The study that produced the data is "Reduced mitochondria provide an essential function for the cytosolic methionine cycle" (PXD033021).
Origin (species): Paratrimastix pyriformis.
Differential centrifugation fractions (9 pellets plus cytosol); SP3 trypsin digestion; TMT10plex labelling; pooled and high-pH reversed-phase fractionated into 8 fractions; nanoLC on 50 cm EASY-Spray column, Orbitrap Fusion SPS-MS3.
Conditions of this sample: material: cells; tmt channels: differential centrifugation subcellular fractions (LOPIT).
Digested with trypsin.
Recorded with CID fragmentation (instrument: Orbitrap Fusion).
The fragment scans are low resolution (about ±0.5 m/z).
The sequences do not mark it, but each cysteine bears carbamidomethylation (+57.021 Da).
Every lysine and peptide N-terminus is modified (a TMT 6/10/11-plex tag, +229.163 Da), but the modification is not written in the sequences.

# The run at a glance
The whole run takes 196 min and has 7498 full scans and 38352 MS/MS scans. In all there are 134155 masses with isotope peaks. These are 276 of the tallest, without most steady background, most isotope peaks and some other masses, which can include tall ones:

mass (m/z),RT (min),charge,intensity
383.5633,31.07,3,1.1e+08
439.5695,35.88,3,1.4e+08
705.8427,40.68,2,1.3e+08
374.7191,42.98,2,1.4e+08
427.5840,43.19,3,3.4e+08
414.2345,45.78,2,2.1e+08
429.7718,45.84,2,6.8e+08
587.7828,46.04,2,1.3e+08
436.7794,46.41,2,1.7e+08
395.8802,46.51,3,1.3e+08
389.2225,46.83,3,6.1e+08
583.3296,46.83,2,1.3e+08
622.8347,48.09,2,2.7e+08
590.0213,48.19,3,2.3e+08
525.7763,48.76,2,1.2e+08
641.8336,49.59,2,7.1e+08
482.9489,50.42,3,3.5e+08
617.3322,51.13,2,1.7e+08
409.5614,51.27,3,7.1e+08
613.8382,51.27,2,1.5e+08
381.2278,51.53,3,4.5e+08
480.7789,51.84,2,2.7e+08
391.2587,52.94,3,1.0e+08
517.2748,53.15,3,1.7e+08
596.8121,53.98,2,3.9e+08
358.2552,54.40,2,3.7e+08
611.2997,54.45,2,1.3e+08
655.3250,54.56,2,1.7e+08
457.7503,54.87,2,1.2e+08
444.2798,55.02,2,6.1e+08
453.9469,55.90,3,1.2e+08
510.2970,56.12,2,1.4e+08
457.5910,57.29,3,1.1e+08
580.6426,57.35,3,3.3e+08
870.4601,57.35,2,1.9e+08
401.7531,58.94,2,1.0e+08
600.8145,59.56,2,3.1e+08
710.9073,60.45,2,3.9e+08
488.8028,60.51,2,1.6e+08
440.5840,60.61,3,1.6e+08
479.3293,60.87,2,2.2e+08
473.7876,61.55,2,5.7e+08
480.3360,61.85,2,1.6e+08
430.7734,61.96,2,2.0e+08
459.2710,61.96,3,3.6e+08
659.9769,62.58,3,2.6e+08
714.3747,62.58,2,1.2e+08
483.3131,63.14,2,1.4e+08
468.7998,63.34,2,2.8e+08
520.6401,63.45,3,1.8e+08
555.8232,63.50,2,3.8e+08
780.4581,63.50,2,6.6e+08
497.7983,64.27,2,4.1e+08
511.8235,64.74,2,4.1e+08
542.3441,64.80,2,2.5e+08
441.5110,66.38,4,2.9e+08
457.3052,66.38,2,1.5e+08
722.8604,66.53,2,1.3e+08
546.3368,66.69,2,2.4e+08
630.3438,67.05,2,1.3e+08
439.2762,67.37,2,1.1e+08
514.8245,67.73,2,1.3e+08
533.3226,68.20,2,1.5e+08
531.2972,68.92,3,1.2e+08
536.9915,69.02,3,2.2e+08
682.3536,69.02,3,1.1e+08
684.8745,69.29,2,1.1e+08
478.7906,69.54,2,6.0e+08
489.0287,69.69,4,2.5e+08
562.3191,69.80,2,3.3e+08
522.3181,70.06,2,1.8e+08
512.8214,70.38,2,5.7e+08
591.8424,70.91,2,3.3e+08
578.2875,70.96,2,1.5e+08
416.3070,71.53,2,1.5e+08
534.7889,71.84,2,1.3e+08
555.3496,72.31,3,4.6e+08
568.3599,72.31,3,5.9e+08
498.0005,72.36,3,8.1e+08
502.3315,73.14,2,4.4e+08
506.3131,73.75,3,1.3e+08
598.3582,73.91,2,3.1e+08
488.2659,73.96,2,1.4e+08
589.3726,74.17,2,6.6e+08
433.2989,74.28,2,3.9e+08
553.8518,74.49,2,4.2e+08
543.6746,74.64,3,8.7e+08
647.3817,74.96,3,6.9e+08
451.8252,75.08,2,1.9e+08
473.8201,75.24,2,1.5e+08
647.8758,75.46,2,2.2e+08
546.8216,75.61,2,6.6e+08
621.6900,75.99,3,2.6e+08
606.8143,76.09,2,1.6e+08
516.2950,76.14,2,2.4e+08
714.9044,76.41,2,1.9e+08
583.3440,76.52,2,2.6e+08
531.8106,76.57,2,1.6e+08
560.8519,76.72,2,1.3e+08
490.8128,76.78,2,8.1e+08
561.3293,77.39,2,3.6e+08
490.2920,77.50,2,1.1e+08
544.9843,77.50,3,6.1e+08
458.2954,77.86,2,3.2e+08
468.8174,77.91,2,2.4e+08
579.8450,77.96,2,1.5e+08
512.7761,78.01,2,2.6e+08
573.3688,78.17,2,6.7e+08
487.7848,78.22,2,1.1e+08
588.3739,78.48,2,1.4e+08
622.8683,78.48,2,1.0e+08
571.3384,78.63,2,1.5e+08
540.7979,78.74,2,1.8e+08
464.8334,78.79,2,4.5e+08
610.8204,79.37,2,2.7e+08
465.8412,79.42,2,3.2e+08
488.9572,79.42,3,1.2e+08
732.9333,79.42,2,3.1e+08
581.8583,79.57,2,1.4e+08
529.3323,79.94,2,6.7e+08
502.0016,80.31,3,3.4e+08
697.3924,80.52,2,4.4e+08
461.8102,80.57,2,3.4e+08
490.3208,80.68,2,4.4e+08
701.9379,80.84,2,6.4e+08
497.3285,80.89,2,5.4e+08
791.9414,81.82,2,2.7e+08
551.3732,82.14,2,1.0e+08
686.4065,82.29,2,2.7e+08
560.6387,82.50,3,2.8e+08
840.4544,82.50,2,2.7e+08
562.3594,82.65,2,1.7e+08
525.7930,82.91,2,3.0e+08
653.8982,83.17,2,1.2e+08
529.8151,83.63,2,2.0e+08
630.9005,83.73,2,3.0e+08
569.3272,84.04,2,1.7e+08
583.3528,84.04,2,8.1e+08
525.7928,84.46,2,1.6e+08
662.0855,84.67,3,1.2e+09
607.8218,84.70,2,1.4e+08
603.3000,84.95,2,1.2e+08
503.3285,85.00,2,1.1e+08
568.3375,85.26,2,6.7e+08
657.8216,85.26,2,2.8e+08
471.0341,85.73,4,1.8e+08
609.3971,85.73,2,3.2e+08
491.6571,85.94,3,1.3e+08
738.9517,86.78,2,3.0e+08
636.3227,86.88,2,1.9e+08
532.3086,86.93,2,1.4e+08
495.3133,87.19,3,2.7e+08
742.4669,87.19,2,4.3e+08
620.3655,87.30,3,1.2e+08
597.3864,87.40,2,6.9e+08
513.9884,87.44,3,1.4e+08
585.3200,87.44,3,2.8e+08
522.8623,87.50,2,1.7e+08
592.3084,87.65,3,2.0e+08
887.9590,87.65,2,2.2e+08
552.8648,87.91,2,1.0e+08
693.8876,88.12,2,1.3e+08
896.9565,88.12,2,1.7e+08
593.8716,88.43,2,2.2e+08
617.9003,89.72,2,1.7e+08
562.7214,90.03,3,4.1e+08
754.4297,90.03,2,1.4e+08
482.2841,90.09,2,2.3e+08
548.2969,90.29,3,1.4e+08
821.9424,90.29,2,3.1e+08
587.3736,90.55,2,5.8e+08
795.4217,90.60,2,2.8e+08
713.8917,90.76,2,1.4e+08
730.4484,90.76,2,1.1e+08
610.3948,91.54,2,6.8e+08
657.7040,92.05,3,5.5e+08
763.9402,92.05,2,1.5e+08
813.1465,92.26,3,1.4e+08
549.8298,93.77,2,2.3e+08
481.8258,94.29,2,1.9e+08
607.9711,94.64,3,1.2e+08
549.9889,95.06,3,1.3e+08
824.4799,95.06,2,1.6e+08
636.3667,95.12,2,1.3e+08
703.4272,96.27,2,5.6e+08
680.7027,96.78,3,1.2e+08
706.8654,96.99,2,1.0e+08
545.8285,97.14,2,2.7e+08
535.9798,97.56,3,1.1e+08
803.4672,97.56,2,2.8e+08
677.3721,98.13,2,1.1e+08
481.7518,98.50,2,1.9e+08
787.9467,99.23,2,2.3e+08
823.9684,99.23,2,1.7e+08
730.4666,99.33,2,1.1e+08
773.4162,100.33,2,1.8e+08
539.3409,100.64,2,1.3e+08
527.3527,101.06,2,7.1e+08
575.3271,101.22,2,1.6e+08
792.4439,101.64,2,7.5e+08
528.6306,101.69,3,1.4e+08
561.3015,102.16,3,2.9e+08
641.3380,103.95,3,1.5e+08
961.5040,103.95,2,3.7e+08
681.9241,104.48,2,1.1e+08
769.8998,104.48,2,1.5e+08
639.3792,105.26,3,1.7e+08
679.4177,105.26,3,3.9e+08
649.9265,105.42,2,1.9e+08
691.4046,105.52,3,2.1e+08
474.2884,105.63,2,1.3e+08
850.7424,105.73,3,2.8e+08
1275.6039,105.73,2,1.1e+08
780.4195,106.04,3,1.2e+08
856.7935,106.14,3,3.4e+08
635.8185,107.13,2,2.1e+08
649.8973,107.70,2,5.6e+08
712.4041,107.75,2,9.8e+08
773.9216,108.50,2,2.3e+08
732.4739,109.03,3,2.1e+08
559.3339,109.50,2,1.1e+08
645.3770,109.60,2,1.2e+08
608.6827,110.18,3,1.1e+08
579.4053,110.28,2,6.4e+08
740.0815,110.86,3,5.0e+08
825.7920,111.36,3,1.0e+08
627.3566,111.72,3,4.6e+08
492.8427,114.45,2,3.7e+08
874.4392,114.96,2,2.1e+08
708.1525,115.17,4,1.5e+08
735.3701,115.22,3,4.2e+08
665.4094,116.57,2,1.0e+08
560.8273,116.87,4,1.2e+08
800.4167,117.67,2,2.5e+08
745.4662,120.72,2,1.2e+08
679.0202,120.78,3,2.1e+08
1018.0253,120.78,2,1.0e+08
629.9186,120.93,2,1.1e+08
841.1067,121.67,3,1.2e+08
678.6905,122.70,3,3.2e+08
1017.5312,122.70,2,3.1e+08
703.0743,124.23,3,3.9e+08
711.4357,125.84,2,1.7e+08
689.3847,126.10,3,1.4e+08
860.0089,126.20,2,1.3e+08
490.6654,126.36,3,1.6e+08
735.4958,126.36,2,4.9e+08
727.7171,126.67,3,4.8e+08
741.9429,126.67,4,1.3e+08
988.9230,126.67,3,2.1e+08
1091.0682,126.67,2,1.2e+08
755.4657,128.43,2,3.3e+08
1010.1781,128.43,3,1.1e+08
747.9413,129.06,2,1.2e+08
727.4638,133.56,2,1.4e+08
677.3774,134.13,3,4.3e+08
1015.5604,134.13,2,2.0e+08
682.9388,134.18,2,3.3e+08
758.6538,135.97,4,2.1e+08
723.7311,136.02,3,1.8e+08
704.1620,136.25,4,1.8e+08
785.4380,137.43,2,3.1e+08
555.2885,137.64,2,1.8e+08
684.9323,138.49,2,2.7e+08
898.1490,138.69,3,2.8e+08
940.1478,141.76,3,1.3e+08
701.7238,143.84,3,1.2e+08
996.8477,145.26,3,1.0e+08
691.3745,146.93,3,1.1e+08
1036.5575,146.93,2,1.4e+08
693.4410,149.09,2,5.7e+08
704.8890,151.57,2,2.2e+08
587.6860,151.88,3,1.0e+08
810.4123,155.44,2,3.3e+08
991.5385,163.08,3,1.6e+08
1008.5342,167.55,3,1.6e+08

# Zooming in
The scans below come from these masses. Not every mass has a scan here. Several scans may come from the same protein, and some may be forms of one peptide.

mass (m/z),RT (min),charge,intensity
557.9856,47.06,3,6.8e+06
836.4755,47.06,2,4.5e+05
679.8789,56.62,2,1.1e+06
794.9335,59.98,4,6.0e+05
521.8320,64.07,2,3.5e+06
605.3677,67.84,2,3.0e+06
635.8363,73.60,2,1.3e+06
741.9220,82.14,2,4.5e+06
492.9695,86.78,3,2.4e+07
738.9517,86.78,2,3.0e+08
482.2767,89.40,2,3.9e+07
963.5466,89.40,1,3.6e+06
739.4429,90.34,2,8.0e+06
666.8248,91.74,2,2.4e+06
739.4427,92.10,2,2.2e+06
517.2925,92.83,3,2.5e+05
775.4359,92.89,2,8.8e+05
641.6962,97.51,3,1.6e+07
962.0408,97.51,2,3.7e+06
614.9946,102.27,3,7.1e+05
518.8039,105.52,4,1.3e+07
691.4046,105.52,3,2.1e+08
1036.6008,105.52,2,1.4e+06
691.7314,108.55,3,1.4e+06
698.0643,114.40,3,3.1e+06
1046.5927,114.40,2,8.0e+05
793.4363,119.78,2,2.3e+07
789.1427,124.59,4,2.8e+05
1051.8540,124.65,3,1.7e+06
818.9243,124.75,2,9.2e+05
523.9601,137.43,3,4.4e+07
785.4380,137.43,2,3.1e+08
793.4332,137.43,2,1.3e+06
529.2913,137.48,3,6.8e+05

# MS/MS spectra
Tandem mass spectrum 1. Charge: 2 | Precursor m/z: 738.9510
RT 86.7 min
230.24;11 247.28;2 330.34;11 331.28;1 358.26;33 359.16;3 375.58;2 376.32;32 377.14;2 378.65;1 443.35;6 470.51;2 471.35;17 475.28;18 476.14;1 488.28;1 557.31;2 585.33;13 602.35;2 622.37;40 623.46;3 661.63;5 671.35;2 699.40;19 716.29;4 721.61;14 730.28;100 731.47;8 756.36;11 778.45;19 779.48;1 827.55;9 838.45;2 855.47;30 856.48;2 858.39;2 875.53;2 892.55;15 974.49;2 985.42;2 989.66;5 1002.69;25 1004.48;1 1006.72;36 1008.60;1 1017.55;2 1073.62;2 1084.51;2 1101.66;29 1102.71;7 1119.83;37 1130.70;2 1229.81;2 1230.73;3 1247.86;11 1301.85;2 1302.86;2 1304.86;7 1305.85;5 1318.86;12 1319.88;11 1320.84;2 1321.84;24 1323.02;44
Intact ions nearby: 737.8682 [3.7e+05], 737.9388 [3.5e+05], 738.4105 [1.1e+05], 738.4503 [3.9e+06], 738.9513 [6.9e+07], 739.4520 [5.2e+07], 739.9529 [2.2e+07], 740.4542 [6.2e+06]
First choice: QINNGVFVK (0.99)
Explained peaks: 330.34 (a1) | 358.26 (b1) | 359.16 (b1 13C) | 376.32 (y1) | 377.14 (y1 13C) | 443.35 (a2) | 471.35 (b2) | 475.28 (y2) | 476.14 (y2 13C) | 585.33 (b3) | 622.37 (y3) | 623.46 (y3 13C) | 671.35 (a4) | 699.40 (b4) | 721.61 (y4) | 730.28 (parent-H2O(2+)) | 756.36 (b5) | 778.45 (y5) | 779.48 (y5 13C) | 827.55 (a6) | 855.47 (b6) | 856.48 (b6 13C) | 875.53 (y6-NH3) | 892.55 (y6) | 974.49 (a7) | 989.66 (y7-NH3) | 1002.69 (b7) | 1006.72 (y7) | 1073.62 (a8) | 1084.51 (b8-NH3) | 1101.66 (b8) | 1119.83 (y8)

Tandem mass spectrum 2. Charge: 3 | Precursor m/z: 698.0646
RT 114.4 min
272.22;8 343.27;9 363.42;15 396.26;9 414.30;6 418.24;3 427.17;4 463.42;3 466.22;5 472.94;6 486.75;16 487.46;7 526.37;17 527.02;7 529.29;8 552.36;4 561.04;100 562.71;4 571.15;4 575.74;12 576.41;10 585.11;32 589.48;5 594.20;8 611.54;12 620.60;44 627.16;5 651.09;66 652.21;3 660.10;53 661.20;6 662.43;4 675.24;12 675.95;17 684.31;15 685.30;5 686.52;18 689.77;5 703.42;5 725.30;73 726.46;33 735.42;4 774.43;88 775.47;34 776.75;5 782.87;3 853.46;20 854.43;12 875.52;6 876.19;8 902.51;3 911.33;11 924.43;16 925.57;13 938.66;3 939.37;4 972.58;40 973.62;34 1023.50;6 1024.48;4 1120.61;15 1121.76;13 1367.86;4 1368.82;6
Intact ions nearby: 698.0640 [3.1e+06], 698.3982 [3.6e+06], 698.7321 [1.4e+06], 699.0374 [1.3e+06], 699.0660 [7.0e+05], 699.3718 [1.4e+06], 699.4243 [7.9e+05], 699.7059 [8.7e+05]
First choice: IFVGGAPTPVAQPVDAAPR (0.99)
Explained peaks: 272.22 (y2) | 343.27 (b1 or y3) | 363.42 (y7(2+)) | 396.26 (y4-H2O) | 414.30 (y4) | 427.17 (y8(2+)) | 486.75 (b8(2+)) | 526.37 (b9-H2O(2+)) | 529.29 (y5) | 561.04 (y11(2+)) | 575.74 (b10-H2O(2+)) | 585.11 (b10(2+)) | 589.48 (b3) | 611.54 (y12(2+) or b11-H2O(2+)) | 620.60 (b11(2+)) | 660.10 (y13(2+)) | 684.31 (b12(2+)) | 686.52 (y14-H2O(2+)) | 703.42 (b5) | 725.30 (y7) | 726.46 (y7 13C) | 774.43 (b6) | 775.47 (b6 13C) | 853.46 (y8) | 854.43 (y8 13C) | 911.33 (b17(2+)) | 924.43 (y9) | 972.58 (b8) | 1023.50 (y10) | 1024.48 (y10 13C) | 1120.61 (y11) | 1121.76 (y11 13C) | 1367.86 (b12)

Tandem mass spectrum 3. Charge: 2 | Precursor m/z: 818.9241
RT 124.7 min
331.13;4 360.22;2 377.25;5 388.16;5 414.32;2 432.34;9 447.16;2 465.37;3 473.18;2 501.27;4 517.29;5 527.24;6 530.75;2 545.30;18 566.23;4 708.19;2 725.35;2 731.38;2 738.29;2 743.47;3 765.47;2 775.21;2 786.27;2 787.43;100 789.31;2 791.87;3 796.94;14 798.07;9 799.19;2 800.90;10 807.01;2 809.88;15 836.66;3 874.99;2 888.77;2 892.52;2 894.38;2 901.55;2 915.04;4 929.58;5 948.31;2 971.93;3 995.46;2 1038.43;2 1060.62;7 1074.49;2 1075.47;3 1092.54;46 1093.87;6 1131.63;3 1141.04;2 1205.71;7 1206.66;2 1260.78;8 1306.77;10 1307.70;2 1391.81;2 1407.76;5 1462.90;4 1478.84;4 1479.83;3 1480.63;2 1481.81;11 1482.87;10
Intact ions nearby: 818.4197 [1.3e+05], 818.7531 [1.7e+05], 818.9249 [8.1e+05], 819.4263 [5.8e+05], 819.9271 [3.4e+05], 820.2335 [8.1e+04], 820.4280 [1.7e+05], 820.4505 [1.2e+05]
First choice: TTLPTWMAEMAR (0.99)
Explained peaks: 331.13 (b1) | 360.22 (y3-NH3) | 377.25 (y3) | 414.32 (b2-H2O) | 432.34 (b2) | 517.29 (a3) | 527.24 (b3-H2O) | 545.30 (b3) | 743.47 (b5) | 809.88 (parent-H2O(2+)) | 894.38 (y7) | 929.58 (b6) | 1060.62 (b7) | 1074.49 (y9-H2O) | 1075.47 (y9-NH3) | 1092.54 (y9) | 1131.63 (b8) | 1205.71 (y10) | 1206.66 (y10 13C) | 1260.78 (b9) | 1306.77 (y11) | 1307.70 (y11 13C) | 1391.81 (b10) | 1462.90 (b11)

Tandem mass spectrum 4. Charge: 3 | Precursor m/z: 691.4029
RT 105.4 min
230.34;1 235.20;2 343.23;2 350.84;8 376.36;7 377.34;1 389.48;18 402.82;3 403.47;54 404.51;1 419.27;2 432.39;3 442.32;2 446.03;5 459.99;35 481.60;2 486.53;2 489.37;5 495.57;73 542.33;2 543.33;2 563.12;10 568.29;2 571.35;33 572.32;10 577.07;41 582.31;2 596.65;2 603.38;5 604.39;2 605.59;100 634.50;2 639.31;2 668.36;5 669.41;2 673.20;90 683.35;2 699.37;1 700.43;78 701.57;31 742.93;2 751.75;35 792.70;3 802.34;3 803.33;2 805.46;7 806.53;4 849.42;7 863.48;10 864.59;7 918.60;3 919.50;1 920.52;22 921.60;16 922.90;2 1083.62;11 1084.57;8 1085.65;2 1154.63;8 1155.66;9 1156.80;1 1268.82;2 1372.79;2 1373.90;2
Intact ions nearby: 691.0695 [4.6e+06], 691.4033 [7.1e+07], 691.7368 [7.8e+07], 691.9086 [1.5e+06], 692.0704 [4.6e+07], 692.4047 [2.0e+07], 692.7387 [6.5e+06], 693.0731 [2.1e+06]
First choice: LVEPHIAYGYPNLK (0.99)
Explained peaks: 343.23 (b1) | 350.84 (y4(2+)) | 376.36 (y1) | 377.34 (y1 13C) | 403.47 (b5(2+)) | 432.39 (y5(2+)) | 442.32 (b2) | 459.99 (b6(2+)) | 489.37 (y2) | 495.57 (b7(2+)) | 571.35 (b3) | 572.32 (b3 13C) | 577.07 (b8(2+)) | 603.38 (y3) | 604.39 (y3 13C) | 605.59 (b9(2+)) | 668.36 (b4) | 669.41 (b4 13C) | 683.35 (y4-NH3) | 700.43 (y4) | 701.57 (y4 13C) | 751.75 (y11(2+)) | 792.70 (b12(2+)) | 805.46 (b5) | 806.53 (b5 13C) | 849.42 (b13(2+)) | 863.48 (y5) | 864.59 (y5 13C) | 918.60 (b6) | 919.50 (b6 13C) | 920.52 (y6) | 921.60 (y6 13C) | 1083.62 (y7) | 1084.57 (y7 13C) | 1154.63 (y8)

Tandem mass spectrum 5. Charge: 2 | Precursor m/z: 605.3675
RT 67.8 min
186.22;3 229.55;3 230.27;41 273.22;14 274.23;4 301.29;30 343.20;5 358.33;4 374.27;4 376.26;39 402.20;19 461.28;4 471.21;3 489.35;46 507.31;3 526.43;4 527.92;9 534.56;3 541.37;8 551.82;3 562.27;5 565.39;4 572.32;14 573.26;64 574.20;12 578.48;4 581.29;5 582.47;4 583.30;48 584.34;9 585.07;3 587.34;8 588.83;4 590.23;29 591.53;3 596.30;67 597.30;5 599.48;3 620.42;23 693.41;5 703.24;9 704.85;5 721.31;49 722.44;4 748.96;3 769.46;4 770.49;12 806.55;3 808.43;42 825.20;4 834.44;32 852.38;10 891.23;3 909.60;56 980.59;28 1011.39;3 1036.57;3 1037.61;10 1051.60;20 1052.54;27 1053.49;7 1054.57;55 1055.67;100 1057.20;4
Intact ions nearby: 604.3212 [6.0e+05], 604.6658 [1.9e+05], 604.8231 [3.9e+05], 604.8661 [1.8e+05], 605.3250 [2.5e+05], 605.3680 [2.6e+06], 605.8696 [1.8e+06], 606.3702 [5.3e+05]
First choice: ATSTMLK (0.99)
Explained peaks: 273.22 (a1) | 301.29 (b1) | 358.33 (y1-H2O) | 374.27 (a2) | 376.26 (y1) | 402.20 (b2) | 461.28 (a3) | 489.35 (y2) | 572.32 (b4-H2O) | 590.23 (b4) | 596.30 (parent-H2O(2+)) | 620.42 (y3) | 693.41 (a5) | 721.31 (b5 or y4) | 808.43 (y5) | 834.44 (b6) | 909.60 (y6)

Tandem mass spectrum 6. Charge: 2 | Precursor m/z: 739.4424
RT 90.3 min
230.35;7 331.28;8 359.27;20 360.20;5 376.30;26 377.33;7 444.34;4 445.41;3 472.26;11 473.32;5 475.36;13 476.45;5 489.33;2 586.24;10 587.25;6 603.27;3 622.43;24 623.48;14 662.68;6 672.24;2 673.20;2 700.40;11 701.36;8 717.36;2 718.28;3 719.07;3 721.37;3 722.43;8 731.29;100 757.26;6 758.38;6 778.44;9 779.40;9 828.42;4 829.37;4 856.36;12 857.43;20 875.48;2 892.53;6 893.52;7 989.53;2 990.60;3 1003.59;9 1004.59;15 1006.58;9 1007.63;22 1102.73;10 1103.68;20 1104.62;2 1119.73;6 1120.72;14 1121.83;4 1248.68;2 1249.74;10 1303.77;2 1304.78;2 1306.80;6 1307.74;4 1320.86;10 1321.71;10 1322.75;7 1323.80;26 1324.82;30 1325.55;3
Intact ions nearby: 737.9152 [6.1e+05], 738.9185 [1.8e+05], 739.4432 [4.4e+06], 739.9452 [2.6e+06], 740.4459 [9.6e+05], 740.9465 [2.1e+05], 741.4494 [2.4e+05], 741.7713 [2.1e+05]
Relative to scan 1, this peptide measures about 0.98 Da heavier. Shared peaks include that scan's y1, y2, y3, y4, y5, y6, y7 and y8.
First choice: Q(deam)INNGVFVK (0.99)
Explained peaks: 331.28 (a1) | 359.27 (b1) | 360.20 (b1 13C) | 376.30 (y1) | 377.33 (y1 13C) | 444.34 (a2) | 472.26 (b2) | 475.36 (y2) | 476.45 (y2 13C) | 586.24 (b3) | 622.43 (y3) | 700.40 (b4) | 721.37 (y4) | 731.29 (parent-NH3(2+)) | 778.44 (y5) | 828.42 (a6) | 856.36 (b6) | 892.53 (y6) | 1003.59 (b7) | 1006.58 (y7) | 1102.73 (b8 or y8-NH3) | 1119.73 (y8)

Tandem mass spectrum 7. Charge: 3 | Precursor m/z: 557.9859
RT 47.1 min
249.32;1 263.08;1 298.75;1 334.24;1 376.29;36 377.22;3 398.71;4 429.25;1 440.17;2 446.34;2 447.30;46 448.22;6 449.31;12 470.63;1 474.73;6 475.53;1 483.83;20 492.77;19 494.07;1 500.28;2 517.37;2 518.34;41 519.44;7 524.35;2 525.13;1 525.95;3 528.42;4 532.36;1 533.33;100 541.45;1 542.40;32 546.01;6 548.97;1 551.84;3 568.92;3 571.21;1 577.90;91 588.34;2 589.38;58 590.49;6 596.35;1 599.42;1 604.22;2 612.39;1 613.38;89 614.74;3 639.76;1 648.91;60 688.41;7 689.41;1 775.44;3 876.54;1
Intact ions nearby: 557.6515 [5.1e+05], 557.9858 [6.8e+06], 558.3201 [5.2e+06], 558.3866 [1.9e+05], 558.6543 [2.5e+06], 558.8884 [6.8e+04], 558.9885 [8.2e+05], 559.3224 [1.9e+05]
First choice: ASHAAETSVAAAK (0.99)
Explained peaks: 376.29 (y1) | 377.22 (y1 13C) | 398.71 (b6(2+)) | 440.17 (b7-H2O(2+)) | 447.30 (y2) | 448.22 (y2 13C) | 449.31 (b7(2+)) | 483.83 (b8-H2O(2+)) | 492.77 (b8(2+)) | 518.34 (y3) | 519.44 (y3 13C) | 533.33 (b9-H2O(2+)) | 542.40 (b9(2+)) | 568.92 (b10-H2O(2+)) | 577.90 (b10(2+)) | 589.38 (y4) | 590.49 (y4 13C) | 613.38 (b11(2+)) | 648.91 (b12(2+)) | 688.41 (y5) | 689.41 (y5 13C) | 775.44 (y6)

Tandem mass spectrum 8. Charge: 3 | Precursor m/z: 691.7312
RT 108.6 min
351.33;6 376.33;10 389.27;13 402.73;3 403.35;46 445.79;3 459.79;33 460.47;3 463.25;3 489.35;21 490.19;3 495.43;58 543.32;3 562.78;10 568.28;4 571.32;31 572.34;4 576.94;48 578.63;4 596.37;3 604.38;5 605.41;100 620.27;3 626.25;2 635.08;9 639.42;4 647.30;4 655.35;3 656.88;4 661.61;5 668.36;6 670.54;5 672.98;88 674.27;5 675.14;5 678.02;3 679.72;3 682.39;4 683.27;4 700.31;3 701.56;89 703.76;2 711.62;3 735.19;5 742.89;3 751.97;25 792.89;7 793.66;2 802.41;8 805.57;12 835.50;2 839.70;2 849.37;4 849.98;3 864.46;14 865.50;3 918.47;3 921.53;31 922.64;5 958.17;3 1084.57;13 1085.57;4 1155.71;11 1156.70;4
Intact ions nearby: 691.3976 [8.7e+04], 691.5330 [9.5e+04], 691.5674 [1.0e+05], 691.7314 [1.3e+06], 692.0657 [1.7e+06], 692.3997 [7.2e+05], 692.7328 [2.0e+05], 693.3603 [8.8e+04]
Relative to scan 4, the neutral mass is about 0.98 Da heavier. The peaks in common include scan 4's b6(2+), b7(2+), b8(2+), b9(2+), b12(2+), y1, y2 and y11(2+).
First choice: LVEPHIAYGYPN(deam)LK (0.99)
Explained peaks: 376.33 (y1) | 403.35 (b5(2+)) | 459.79 (b6(2+)) | 489.35 (y2) | 490.19 (y2 13C) | 495.43 (b7(2+)) | 571.32 (b3) | 572.34 (b3 13C) | 576.94 (b8(2+)) | 604.38 (y3) | 605.41 (b9(2+)) | 635.08 (y9(2+)) | 668.36 (b4) | 701.56 (y4) | 751.97 (y11(2+)) | 792.89 (b12(2+)) | 805.57 (b5) | 864.46 (y5) | 865.50 (y5 13C) | 918.47 (b6) | 921.53 (y6) | 922.64 (y6 13C) | 1084.57 (y7) | 1085.57 (y7 13C) | 1155.71 (y8) | 1156.70 (y8 13C)

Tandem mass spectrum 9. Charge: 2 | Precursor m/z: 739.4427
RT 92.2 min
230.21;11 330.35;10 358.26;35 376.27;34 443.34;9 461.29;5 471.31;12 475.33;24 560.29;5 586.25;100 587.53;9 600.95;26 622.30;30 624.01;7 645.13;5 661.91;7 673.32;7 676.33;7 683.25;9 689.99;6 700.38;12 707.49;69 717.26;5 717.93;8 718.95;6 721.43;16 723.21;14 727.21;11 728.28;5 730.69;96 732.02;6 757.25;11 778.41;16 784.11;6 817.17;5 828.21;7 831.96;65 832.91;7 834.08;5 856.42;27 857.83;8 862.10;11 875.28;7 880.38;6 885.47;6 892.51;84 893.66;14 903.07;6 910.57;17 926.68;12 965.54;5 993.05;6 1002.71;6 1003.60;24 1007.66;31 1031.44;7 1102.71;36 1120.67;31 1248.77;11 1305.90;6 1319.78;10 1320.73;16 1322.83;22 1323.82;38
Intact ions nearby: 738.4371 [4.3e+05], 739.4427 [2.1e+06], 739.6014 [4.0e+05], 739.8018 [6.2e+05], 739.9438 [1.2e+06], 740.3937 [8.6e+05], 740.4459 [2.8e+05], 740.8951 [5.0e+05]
Same precursor as scan 6, but 2 min later. A modification may sit on another residue here, which would move the fragments between the two sites. Shared peaks include scan 6's b6, b7, y1, y2, y3, y4, y5 and y6.
First choice: QIN(deam)NGVFVK (0.90) or QINN(deam)GVFVK (0.10)
The fragments leave the site open.
Explained peaks for the leading candidate: 330.35 (a1) | 358.26 (b1) | 376.27 (y1) | 443.34 (a2) | 471.31 (b2) | 475.33 (y2) | 586.25 (b3) | 622.30 (y3) | 683.25 (b4-NH3) | 700.38 (b4) | 721.43 (y4) | 730.69 (parent-H2O(2+)) | 757.25 (b5) | 778.41 (y5) | 856.42 (b6) | 892.51 (y6) | 893.66 (y6 13C) | 1003.60 (b7) | 1007.66 (y7) | 1102.71 (b8) | 1120.67 (y8)

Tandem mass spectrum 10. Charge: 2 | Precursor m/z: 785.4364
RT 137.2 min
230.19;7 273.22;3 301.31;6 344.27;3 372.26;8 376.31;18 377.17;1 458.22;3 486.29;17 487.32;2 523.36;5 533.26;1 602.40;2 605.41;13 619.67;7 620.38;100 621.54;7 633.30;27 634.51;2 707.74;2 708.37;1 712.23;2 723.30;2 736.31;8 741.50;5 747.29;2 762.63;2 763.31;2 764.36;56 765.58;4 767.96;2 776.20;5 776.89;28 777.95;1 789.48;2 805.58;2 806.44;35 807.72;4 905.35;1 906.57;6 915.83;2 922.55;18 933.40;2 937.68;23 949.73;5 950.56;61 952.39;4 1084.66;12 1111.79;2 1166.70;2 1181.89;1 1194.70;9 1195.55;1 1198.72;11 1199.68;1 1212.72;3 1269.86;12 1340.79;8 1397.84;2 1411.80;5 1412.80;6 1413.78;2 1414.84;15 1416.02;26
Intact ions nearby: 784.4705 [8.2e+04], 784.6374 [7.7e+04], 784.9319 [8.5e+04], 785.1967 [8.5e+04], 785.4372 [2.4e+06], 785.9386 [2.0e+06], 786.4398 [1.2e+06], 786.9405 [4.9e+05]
First choice: AANFMWPFK (0.99)
Explained peaks: 273.22 (a1) | 301.31 (b1) | 344.27 (a2) | 372.26 (b2) | 376.31 (y1) | 377.17 (y1 13C) | 458.22 (a3) | 486.29 (b3) | 487.32 (b3 13C) | 523.36 (y2) | 602.40 (y3-H2O) | 605.41 (a4) | 620.38 (y3) | 621.54 (y3 13C) | 633.30 (b4) | 736.31 (a5) | 764.36 (b5) | 789.48 (y4-NH3) | 806.44 (y4) | 922.55 (a6) | 937.68 (y5) | 950.56 (b6) | 1084.66 (y6) | 1194.70 (b8) | 1195.55 (b8 13C) | 1198.72 (y7) | 1199.68 (y7 13C) | 1269.86 (y8)

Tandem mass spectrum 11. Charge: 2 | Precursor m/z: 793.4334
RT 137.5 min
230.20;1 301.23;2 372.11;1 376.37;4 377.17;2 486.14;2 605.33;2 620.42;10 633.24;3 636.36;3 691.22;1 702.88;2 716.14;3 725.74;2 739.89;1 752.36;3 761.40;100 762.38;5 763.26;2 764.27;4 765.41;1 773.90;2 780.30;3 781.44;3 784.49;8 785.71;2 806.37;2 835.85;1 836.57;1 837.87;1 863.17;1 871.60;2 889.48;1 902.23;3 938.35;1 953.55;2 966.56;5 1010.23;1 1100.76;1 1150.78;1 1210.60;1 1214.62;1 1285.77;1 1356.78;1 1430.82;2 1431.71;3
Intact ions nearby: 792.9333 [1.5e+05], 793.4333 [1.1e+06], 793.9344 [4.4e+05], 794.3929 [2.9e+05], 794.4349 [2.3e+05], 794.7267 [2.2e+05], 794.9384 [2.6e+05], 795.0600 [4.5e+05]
Compared with scan 10, this peptide measures about 15.99 Da heavier. Shared peaks include that scan's b3, b4, y1 and y3. Shifted by that mass: that scan's b5 to 780.30, b6 to 966.56.
First choice: AANFM(ox)WPFK (0.99)
Explained peaks: 376.37 (y1) | 486.14 (b3) | 605.33 (a4) | 620.42 (y3) | 633.24 (b4) | 752.36 (a5) | 780.30 (b5) | 784.49 (parent-H2O(2+)) | 966.56 (b6)

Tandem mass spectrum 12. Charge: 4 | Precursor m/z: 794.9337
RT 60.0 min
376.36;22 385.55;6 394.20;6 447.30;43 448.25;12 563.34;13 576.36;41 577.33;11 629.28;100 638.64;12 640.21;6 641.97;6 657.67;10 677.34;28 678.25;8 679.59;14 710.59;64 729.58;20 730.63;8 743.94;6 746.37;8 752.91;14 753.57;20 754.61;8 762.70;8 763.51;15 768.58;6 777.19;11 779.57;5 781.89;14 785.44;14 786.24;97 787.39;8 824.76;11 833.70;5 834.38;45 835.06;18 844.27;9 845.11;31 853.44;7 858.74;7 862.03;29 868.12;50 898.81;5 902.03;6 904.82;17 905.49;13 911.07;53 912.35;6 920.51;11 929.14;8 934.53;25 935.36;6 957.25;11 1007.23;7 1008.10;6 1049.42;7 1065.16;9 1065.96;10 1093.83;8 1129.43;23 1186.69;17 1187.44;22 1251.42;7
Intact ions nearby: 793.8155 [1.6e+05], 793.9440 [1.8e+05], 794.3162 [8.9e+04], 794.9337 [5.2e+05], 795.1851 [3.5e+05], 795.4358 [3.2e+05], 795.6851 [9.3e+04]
First choice: KEEVKEEQPQTDGADQTEAK (0.98)
Explained peaks: 376.36 (y1) | 447.30 (y2) | 448.25 (y2 13C) | 576.36 (y3) | 577.33 (y3 13C) | 638.64 (b10(3+)) | 677.34 (y4) | 678.25 (y4 13C) | 710.59 (b12(3+)) | 729.58 (b13(3+)) | 834.38 (b16(3+)) | 868.12 (b17(3+)) | 911.07 (b18(3+)) | 920.51 (y6) | 934.53 (b19(3+)) | 957.25 (b10(2+)) | 1065.16 (b12(2+)) | 1093.83 (b13(2+)) | 1129.43 (b14(2+)) | 1186.69 (b15(2+))

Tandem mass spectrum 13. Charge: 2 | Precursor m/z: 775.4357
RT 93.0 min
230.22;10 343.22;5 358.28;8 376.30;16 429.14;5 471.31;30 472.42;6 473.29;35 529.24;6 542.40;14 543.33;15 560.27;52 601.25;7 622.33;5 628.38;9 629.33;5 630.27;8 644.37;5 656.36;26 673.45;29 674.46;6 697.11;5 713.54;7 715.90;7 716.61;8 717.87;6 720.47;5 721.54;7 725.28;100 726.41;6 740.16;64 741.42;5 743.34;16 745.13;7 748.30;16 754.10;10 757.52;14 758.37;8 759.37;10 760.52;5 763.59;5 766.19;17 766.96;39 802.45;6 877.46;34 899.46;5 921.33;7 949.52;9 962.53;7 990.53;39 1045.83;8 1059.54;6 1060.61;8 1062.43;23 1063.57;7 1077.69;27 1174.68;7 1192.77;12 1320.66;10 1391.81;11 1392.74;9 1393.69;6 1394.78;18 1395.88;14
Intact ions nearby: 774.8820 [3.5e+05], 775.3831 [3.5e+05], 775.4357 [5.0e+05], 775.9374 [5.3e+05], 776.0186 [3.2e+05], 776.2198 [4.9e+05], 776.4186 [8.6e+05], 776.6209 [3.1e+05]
First choice: QDQFELPSK (0.99)
Explained peaks: 376.30 (y1) | 473.29 (b2) | 542.40 (y3-H2O) | 543.33 (y3-NH3) | 560.27 (y3) | 601.25 (b3) | 656.36 (y4-NH3) | 673.45 (y4) | 674.46 (y4 13C) | 720.47 (a4) | 748.30 (b4) | 802.45 (y5) | 877.46 (b5) | 949.52 (y6) | 962.53 (a6) | 990.53 (b6) | 1060.61 (y7-NH3) | 1077.69 (y7) | 1192.77 (y8)

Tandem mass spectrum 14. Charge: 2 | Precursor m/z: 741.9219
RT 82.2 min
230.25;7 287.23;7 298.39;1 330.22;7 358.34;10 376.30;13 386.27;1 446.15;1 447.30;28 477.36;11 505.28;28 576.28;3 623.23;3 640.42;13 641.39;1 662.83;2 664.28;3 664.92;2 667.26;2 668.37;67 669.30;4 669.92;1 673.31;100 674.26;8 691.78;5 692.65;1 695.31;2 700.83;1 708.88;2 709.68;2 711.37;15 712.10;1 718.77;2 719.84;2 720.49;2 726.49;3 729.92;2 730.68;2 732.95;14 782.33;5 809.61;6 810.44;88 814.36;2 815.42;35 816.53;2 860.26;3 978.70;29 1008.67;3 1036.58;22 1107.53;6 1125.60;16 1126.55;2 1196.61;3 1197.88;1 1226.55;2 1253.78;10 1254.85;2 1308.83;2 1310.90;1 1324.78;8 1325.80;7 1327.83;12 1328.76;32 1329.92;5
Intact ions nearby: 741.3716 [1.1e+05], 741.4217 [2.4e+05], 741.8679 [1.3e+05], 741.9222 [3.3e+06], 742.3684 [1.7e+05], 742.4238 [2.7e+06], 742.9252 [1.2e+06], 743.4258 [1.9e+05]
First choice: GAFYAAPEAK (0.99)
Explained peaks: 287.23 (b1) | 330.22 (a2) | 358.34 (b2 or y1-H2O) | 376.30 (y1) | 447.30 (y2) | 477.36 (a3) | 505.28 (b3) | 576.28 (y3) | 640.42 (a4) | 668.37 (b4) | 669.30 (b4 13C) | 673.31 (y4) | 674.26 (y4 13C) | 711.37 (a5) | 726.49 (y5-H2O) | 732.95 (parent-H2O(2+)) | 810.44 (b6) | 815.42 (y6) | 816.53 (y6 13C) | 978.70 (y7) | 1036.58 (b8) | 1107.53 (b9) | 1125.60 (y8) | 1126.55 (y8 13C) | 1196.61 (y9)

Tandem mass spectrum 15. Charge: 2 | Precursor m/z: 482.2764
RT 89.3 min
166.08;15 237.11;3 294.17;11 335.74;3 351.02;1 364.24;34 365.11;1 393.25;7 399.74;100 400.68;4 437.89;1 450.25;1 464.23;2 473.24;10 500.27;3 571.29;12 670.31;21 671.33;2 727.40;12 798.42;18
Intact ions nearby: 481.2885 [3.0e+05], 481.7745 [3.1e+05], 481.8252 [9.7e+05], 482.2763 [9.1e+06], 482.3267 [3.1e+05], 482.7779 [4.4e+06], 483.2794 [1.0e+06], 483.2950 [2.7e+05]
First choice: QAAAVGAF (0.99)
Explained peaks: 166.08 (y1) | 237.11 (y2) | 294.17 (y3) | 393.25 (y4) | 464.23 (y5) | 473.24 (parent-H2O(2+)) | 500.27 (b3) | 571.29 (b4) | 670.31 (b5) | 671.33 (b5 13C) | 727.40 (b6) | 798.42 (b7)

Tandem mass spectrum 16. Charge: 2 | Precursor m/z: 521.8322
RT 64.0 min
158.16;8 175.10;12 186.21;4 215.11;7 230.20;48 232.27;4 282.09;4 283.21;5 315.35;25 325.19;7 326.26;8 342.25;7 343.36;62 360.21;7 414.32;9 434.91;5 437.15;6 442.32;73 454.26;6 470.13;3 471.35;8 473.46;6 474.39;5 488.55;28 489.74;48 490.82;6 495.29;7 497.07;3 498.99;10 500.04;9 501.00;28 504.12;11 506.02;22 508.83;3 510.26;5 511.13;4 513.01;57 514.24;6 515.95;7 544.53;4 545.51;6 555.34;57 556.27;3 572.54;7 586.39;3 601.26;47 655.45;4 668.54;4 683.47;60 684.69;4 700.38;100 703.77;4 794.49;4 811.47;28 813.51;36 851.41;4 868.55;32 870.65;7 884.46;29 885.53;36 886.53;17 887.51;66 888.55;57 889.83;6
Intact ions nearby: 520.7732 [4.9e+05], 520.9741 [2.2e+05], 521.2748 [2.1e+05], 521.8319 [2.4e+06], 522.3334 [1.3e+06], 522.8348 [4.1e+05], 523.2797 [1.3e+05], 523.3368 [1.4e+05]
First choice: LVIQQGR (0.99)
Explained peaks: 158.16 (y1-NH3) | 175.10 (y1) | 215.11 (y2-NH3) | 232.27 (y2) | 315.35 (a1) | 343.36 (b1) | 360.21 (y3) | 414.32 (a2) | 442.32 (b2) | 513.01 (parent-H2O(2+)) | 555.34 (b3) | 556.27 (b3 13C) | 601.26 (y5) | 655.45 (a4) | 683.47 (b4) | 700.38 (y6) | 794.49 (b5-NH3) | 811.47 (b5) | 868.55 (b6)

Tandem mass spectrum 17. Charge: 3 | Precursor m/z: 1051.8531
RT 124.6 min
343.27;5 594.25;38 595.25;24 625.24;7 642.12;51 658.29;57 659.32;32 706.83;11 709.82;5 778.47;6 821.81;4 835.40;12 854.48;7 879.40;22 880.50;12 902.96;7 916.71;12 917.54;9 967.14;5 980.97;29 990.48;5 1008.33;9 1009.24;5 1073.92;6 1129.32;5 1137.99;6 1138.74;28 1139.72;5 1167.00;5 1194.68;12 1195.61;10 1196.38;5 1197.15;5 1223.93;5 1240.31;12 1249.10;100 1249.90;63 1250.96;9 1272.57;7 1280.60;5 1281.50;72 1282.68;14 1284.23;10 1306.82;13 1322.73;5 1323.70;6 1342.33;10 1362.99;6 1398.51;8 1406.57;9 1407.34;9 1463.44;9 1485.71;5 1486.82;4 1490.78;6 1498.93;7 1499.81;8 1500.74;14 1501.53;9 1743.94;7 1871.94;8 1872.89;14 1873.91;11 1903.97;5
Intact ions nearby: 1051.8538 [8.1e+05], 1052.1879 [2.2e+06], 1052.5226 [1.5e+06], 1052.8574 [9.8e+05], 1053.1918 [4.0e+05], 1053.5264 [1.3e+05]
First choice: LSLDGRPQADEGSLYQWEGIDYAGAGR (0.99)
Explained peaks: 343.27 (b1) | 594.25 (y6) | 642.12 (b10(2+)) | 658.29 (b4) | 659.32 (b4 13C) | 706.83 (b11(2+)) | 778.47 (b13(2+)) | 835.40 (b14(2+)) | 854.48 (b6-NH3) | 879.40 (y9) | 880.50 (y9 13C) | 916.71 (b15(2+)) | 980.97 (b16(2+)) | 990.48 (y10-H2O) | 1008.33 (y10) | 1009.24 (y10 13C) | 1137.99 (b18(2+)) | 1167.00 (b19(2+)) | 1194.68 (y11) | 1195.61 (y11 13C) | 1280.60 (b21(2+)) | 1322.73 (y12) | 1406.57 (y26(2+)) | 1485.71 (y13) | 1486.82 (y13 13C) | 1871.94 (y17)

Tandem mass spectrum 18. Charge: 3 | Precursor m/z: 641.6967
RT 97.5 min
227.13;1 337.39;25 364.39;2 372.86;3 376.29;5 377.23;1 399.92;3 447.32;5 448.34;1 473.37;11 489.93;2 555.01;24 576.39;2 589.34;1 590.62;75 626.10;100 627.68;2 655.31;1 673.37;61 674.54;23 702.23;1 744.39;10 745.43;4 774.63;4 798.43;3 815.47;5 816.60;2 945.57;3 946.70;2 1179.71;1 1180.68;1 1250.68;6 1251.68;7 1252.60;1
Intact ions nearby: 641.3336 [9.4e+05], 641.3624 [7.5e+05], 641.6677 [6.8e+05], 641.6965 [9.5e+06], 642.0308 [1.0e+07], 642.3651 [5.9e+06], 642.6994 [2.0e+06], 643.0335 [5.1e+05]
Against scan 14, the neutral mass is about 440.24 Da heavier. The peaks in common include scan 14's y1, y2, y3, y4 and y6. Moved by the same mass: that scan's b3 to 945.57 (b8 here), b6 to 1250.68 (b11 here).
First choice: QAAAVGAFYAAPEAK (0.99)
Explained peaks: 337.39 (y4(2+)) | 372.86 (y5(2+)) | 376.29 (y1) | 377.23 (y1 13C) | 399.92 (b7(2+)) | 447.32 (y2) | 448.34 (y2 13C) | 473.37 (b8(2+)) | 555.01 (b9(2+)) | 576.39 (y3) | 590.62 (b10(2+)) | 626.10 (b11(2+)) | 673.37 (y4) | 744.39 (y5) | 745.43 (y5 13C) | 815.47 (y6) | 816.60 (y6 13C) | 945.57 (b8) | 946.70 (b8 13C) | 1179.71 (b10) | 1250.68 (b11)

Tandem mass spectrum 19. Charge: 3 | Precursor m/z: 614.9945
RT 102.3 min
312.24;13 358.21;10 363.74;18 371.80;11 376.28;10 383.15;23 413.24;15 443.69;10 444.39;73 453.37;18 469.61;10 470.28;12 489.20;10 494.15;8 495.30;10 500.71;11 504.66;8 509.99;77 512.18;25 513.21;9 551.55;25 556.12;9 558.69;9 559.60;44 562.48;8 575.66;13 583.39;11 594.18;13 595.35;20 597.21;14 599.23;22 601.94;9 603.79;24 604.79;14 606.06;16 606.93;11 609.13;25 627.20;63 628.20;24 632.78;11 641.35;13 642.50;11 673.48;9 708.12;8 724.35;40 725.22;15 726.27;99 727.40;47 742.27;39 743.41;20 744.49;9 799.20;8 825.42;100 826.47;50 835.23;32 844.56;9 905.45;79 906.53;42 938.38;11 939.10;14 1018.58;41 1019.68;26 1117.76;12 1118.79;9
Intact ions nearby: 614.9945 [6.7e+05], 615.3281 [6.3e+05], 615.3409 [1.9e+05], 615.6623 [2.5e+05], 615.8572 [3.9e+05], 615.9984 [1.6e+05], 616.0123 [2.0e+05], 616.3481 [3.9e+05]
First choice: QPWTYIVVDEAHR (0.99)
Explained peaks: 312.24 (y2) | 358.21 (b1) | 363.74 (y6(2+)) | 383.15 (y3) | 413.24 (y7(2+)) | 469.61 (y8(2+)) | 494.15 (y4-H2O) | 500.71 (b6-H2O(2+)) | 509.99 (b6(2+)) | 512.18 (y4) | 513.21 (y4 13C) | 551.55 (y9(2+)) | 559.60 (b7(2+)) | 601.94 (y10(2+)) | 627.20 (y5) | 628.20 (y5 13C) | 641.35 (b3) | 724.35 (b4-H2O) | 725.22 (b4-H2O 13C) | 726.27 (y6) | 727.40 (y6 13C) | 742.27 (b4) | 825.42 (y7) | 826.47 (y7 13C) | 835.23 (b12(2+)) | 905.45 (b5) | 906.53 (b5 13C) | 938.38 (y8) | 1018.58 (b6) | 1019.68 (b6 13C)

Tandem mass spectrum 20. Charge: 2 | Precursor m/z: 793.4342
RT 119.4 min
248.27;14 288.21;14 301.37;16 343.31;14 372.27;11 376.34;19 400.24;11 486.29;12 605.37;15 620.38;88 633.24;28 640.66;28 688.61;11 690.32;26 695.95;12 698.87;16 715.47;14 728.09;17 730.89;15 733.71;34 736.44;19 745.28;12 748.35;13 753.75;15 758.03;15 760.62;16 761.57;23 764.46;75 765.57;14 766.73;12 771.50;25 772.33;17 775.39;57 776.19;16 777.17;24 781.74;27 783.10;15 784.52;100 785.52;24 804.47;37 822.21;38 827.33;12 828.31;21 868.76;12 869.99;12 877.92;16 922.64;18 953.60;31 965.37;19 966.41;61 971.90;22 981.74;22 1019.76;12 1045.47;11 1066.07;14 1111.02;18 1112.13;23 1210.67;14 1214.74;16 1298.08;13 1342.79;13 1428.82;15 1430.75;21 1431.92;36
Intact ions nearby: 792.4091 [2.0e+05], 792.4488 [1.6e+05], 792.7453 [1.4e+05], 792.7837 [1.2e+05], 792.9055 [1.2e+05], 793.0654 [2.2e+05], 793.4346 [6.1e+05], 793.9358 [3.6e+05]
Same precursor as scan 11, but 18 min earlier. A modification may sit on another residue here, which would move the fragments between the two sites. The peaks in common include scan 11's b3, b4, b6, y1 and y3.
First choice: AANFMW(ox)PFK (0.75) or AANFM(ox)WPFK (0.20)
The fragments leave the site open.
Explained peaks for the leading candidate: 301.37 (b1) | 372.27 (b2) | 376.34 (y1) | 486.29 (b3) | 620.38 (y3) | 633.24 (b4) | 764.46 (b5) | 765.57 (b5 13C) | 784.52 (parent-H2O(2+)) | 822.21 (y4) | 953.60 (y5) | 966.41 (b6) | 1045.47 (b7-H2O) | 1210.67 (b8) | 1214.74 (y7)

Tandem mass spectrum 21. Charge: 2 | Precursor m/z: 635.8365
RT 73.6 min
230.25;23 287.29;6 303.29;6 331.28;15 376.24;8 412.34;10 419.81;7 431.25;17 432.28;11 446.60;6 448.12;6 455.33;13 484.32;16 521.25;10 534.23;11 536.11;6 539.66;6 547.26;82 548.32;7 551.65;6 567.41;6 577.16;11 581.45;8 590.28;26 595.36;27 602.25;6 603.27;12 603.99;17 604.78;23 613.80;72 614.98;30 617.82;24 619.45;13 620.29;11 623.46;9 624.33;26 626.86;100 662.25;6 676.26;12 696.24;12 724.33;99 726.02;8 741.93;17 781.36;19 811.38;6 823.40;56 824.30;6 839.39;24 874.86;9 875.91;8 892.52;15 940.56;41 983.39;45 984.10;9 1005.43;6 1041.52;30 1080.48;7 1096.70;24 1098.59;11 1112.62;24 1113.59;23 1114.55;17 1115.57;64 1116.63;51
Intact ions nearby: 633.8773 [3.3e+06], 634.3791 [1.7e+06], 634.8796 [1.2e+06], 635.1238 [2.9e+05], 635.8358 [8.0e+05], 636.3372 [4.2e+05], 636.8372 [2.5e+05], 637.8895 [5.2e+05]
First choice: TTYEVCLR (0.99)
Explained peaks: 303.29 (a1) | 331.28 (b1) | 431.25 (y3-NH3) | 432.28 (b2) | 448.12 (y3) | 547.26 (y4) | 548.32 (y4 13C) | 567.41 (a3) | 595.36 (b3) | 626.86 (parent-H2O(2+)) | 676.26 (y5) | 724.33 (b4) | 823.40 (b5) | 824.30 (b5 13C) | 839.39 (y6) | 940.56 (y7) | 983.39 (b6)

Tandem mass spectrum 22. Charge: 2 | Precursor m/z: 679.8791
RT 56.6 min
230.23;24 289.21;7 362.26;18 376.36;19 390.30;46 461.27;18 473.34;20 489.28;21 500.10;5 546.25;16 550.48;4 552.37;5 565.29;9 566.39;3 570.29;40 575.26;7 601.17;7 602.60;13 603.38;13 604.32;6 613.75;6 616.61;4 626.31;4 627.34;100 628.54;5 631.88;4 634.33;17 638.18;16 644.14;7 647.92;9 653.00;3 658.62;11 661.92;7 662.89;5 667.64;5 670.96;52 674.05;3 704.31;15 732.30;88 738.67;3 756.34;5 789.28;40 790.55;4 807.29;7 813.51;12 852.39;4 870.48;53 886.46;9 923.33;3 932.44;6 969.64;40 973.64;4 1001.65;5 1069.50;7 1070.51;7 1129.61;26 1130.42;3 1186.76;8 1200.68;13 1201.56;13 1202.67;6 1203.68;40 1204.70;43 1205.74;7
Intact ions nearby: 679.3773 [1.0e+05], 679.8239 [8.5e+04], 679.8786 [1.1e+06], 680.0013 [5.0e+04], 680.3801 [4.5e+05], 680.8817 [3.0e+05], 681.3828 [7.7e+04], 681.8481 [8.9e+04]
First choice: CVGGEGPPK (0.99)
Explained peaks: 362.26 (a1) | 376.36 (y1) | 390.30 (b1) | 461.27 (a2) | 473.34 (y2) | 489.28 (b2) | 546.25 (b3) | 552.37 (y3-H2O) | 570.29 (y3) | 575.26 (a4) | 627.34 (y4) | 670.96 (parent-H2O(2+)) | 704.31 (a5) | 732.30 (b5) | 756.34 (y5) | 789.28 (b6) | 813.51 (y6) | 852.39 (y7-H2O) | 870.48 (y7) | 886.46 (b7) | 969.64 (y8)

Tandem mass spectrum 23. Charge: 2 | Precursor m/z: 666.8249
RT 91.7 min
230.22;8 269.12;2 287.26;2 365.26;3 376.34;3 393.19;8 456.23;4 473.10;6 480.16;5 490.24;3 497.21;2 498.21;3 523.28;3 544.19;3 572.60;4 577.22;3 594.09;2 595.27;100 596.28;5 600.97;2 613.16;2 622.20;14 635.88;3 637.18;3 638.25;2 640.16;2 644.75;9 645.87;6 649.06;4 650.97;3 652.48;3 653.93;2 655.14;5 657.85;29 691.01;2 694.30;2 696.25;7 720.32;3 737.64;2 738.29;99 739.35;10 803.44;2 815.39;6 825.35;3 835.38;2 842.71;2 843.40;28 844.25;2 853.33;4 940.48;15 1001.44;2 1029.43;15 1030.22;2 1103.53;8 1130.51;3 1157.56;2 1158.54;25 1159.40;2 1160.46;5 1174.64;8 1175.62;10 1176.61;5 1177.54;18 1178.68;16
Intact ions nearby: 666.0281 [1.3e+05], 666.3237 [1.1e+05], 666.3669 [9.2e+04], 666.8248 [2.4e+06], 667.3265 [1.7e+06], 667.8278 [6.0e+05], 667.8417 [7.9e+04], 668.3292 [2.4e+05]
First choice: YSDTFWER (0.99)
Explained peaks: 365.26 (a1) | 393.19 (b1) | 473.10 (y3-NH3) | 480.16 (b2) | 490.24 (y3) | 577.22 (b3-H2O) | 595.27 (b3) | 596.28 (b3 13C) | 637.18 (y4) | 657.85 (parent-H2O(2+)) | 696.25 (b4) | 720.32 (y5-H2O) | 738.29 (y5) | 739.35 (y5 13C) | 815.39 (a5) | 825.35 (b5-H2O) | 835.38 (y6-H2O) | 843.40 (b5) | 844.25 (b5 13C) | 853.33 (y6) | 940.48 (y7) | 1001.44 (a6) | 1029.43 (b6) | 1130.51 (a7) | 1158.54 (b7) | 1159.40 (b7 13C)

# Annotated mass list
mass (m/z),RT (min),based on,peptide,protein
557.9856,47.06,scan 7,ASHAAETSVAAAK,Multisubstrate pseudouridine synthase 7 (A0ABQ8USG0)
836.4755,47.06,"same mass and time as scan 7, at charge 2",ASHAAETSVAAAK,Multisubstrate pseudouridine synthase 7 (A0ABQ8USG0)
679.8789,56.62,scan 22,CVGGEGPPK,PARP-type domain-containing protein (A0ABQ8USX8)
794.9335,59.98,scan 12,KEEVKEEQPQTDGADQTEAK,PARP-type domain-containing protein (A0ABQ8USX8)
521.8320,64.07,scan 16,LVIQQGR,ISWI chromatin-remodeling complex ATPase CHR17 (A0ABQ8UHC0)
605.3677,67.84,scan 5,ATSTMLK,Multisubstrate pseudouridine synthase 7 (A0ABQ8USG0)
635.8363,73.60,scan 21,TTYEVCLR,ISWI chromatin-remodeling complex ATPase CHR17 (A0ABQ8UHC0)
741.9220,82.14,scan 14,GAFYAAPEAK,Multisubstrate pseudouridine synthase 7 (A0ABQ8USG0)
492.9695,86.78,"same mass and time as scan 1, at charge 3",QINNGVFVK,Multisubstrate pseudouridine synthase 7 (A0ABQ8USG0)
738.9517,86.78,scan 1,QINNGVFVK,Multisubstrate pseudouridine synthase 7 (A0ABQ8USG0)
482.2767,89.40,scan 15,QAAAVGAF,Multisubstrate pseudouridine synthase 7 (A0ABQ8USG0)
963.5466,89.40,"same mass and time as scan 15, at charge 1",QAAAVGAF,Multisubstrate pseudouridine synthase 7 (A0ABQ8USG0)
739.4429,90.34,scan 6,Q(deam)INNGVFVK,Multisubstrate pseudouridine synthase 7 (A0ABQ8USG0)
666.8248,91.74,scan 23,YSDTFWER,ISWI chromatin-remodeling complex ATPase CHR17 (A0ABQ8UHC0)
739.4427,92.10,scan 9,QIN(deam)NGVFVK (site uncertain),Multisubstrate pseudouridine synthase 7 (A0ABQ8USG0)
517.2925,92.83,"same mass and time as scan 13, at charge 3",QDQFELPSK,ISWI chromatin-remodeling complex ATPase CHR17 (A0ABQ8UHC0)
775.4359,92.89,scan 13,QDQFELPSK,ISWI chromatin-remodeling complex ATPase CHR17 (A0ABQ8UHC0)
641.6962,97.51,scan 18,QAAAVGAFYAAPEAK,Multisubstrate pseudouridine synthase 7 (A0ABQ8USG0)
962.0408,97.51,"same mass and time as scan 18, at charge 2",QAAAVGAFYAAPEAK,Multisubstrate pseudouridine synthase 7 (A0ABQ8USG0)
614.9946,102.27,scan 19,QPWTYIVVDEAHR,ISWI chromatin-remodeling complex ATPase CHR17 (A0ABQ8UHC0)
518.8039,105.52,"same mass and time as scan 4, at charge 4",LVEPHIAYGYPNLK,Multisubstrate pseudouridine synthase 7 (A0ABQ8USG0)
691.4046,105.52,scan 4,LVEPHIAYGYPNLK,Multisubstrate pseudouridine synthase 7 (A0ABQ8USG0)
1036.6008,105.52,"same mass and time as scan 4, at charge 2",LVEPHIAYGYPNLK,Multisubstrate pseudouridine synthase 7 (A0ABQ8USG0)
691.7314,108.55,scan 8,LVEPHIAYGYPN(deam)LK,Multisubstrate pseudouridine synthase 7 (A0ABQ8USG0)
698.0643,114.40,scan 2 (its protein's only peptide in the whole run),IFVGGAPTPVAQPVDAAPR,Uncharacterized protein (A0ABQ8UP64) (rests on one peptide)
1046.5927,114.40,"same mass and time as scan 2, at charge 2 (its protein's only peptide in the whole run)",IFVGGAPTPVAQPVDAAPR,Uncharacterized protein (A0ABQ8UP64) (rests on one peptide)
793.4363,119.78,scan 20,AANFMW(ox)PFK (site uncertain),Multisubstrate pseudouridine synthase 7 (A0ABQ8USG0)
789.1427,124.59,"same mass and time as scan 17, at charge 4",LSLDGRPQADEGSLYQWEGIDYAGAGR,ISWI chromatin-remodeling complex ATPase CHR17 (A0ABQ8UHC0)
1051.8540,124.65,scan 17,LSLDGRPQADEGSLYQWEGIDYAGAGR,ISWI chromatin-remodeling complex ATPase CHR17 (A0ABQ8UHC0)
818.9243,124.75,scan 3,TTLPTWMAEMAR,ISWI chromatin-remodeling complex ATPase CHR17 (A0ABQ8UHC0)
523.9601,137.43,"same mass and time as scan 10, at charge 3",AANFMWPFK,Multisubstrate pseudouridine synthase 7 (A0ABQ8USG0)
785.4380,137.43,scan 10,AANFMWPFK,Multisubstrate pseudouridine synthase 7 (A0ABQ8USG0)
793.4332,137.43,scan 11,AANFM(ox)WPFK,Multisubstrate pseudouridine synthase 7 (A0ABQ8USG0)
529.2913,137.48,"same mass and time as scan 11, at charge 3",AANFM(ox)WPFK,Multisubstrate pseudouridine synthase 7 (A0ABQ8USG0)

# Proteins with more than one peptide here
- Scans 1, 4, 5, 6, 7, 8, 9, 10, 11, 14, 15, 18 and 20: 8 peptides of Multisubstrate pseudouridine synthase 7 (PAPYR_1242, A0ABQ8USG0). These scans cover residues 697-709, 711-725, 753-761, 765-785 and 841-849 of its 885 residues.
- Scans 3, 13, 16, 17, 19, 21 and 23: 7 peptides of ISWI chromatin-remodeling complex ATPase CHR17 (PAPYR_5612, A0ABQ8UHC0). These scans cover residues 236-247, 273-280, 288-300, 697-703, 844-870, 1066-1073 and 1409-1417 of its 1592 residues.
- Scans 12 and 22: 2 peptides of PARP-type domain-containing protein (PAPYR_1744, A0ABQ8USX8). These scans cover residues 90-98 and 159-178 of its 196 residues.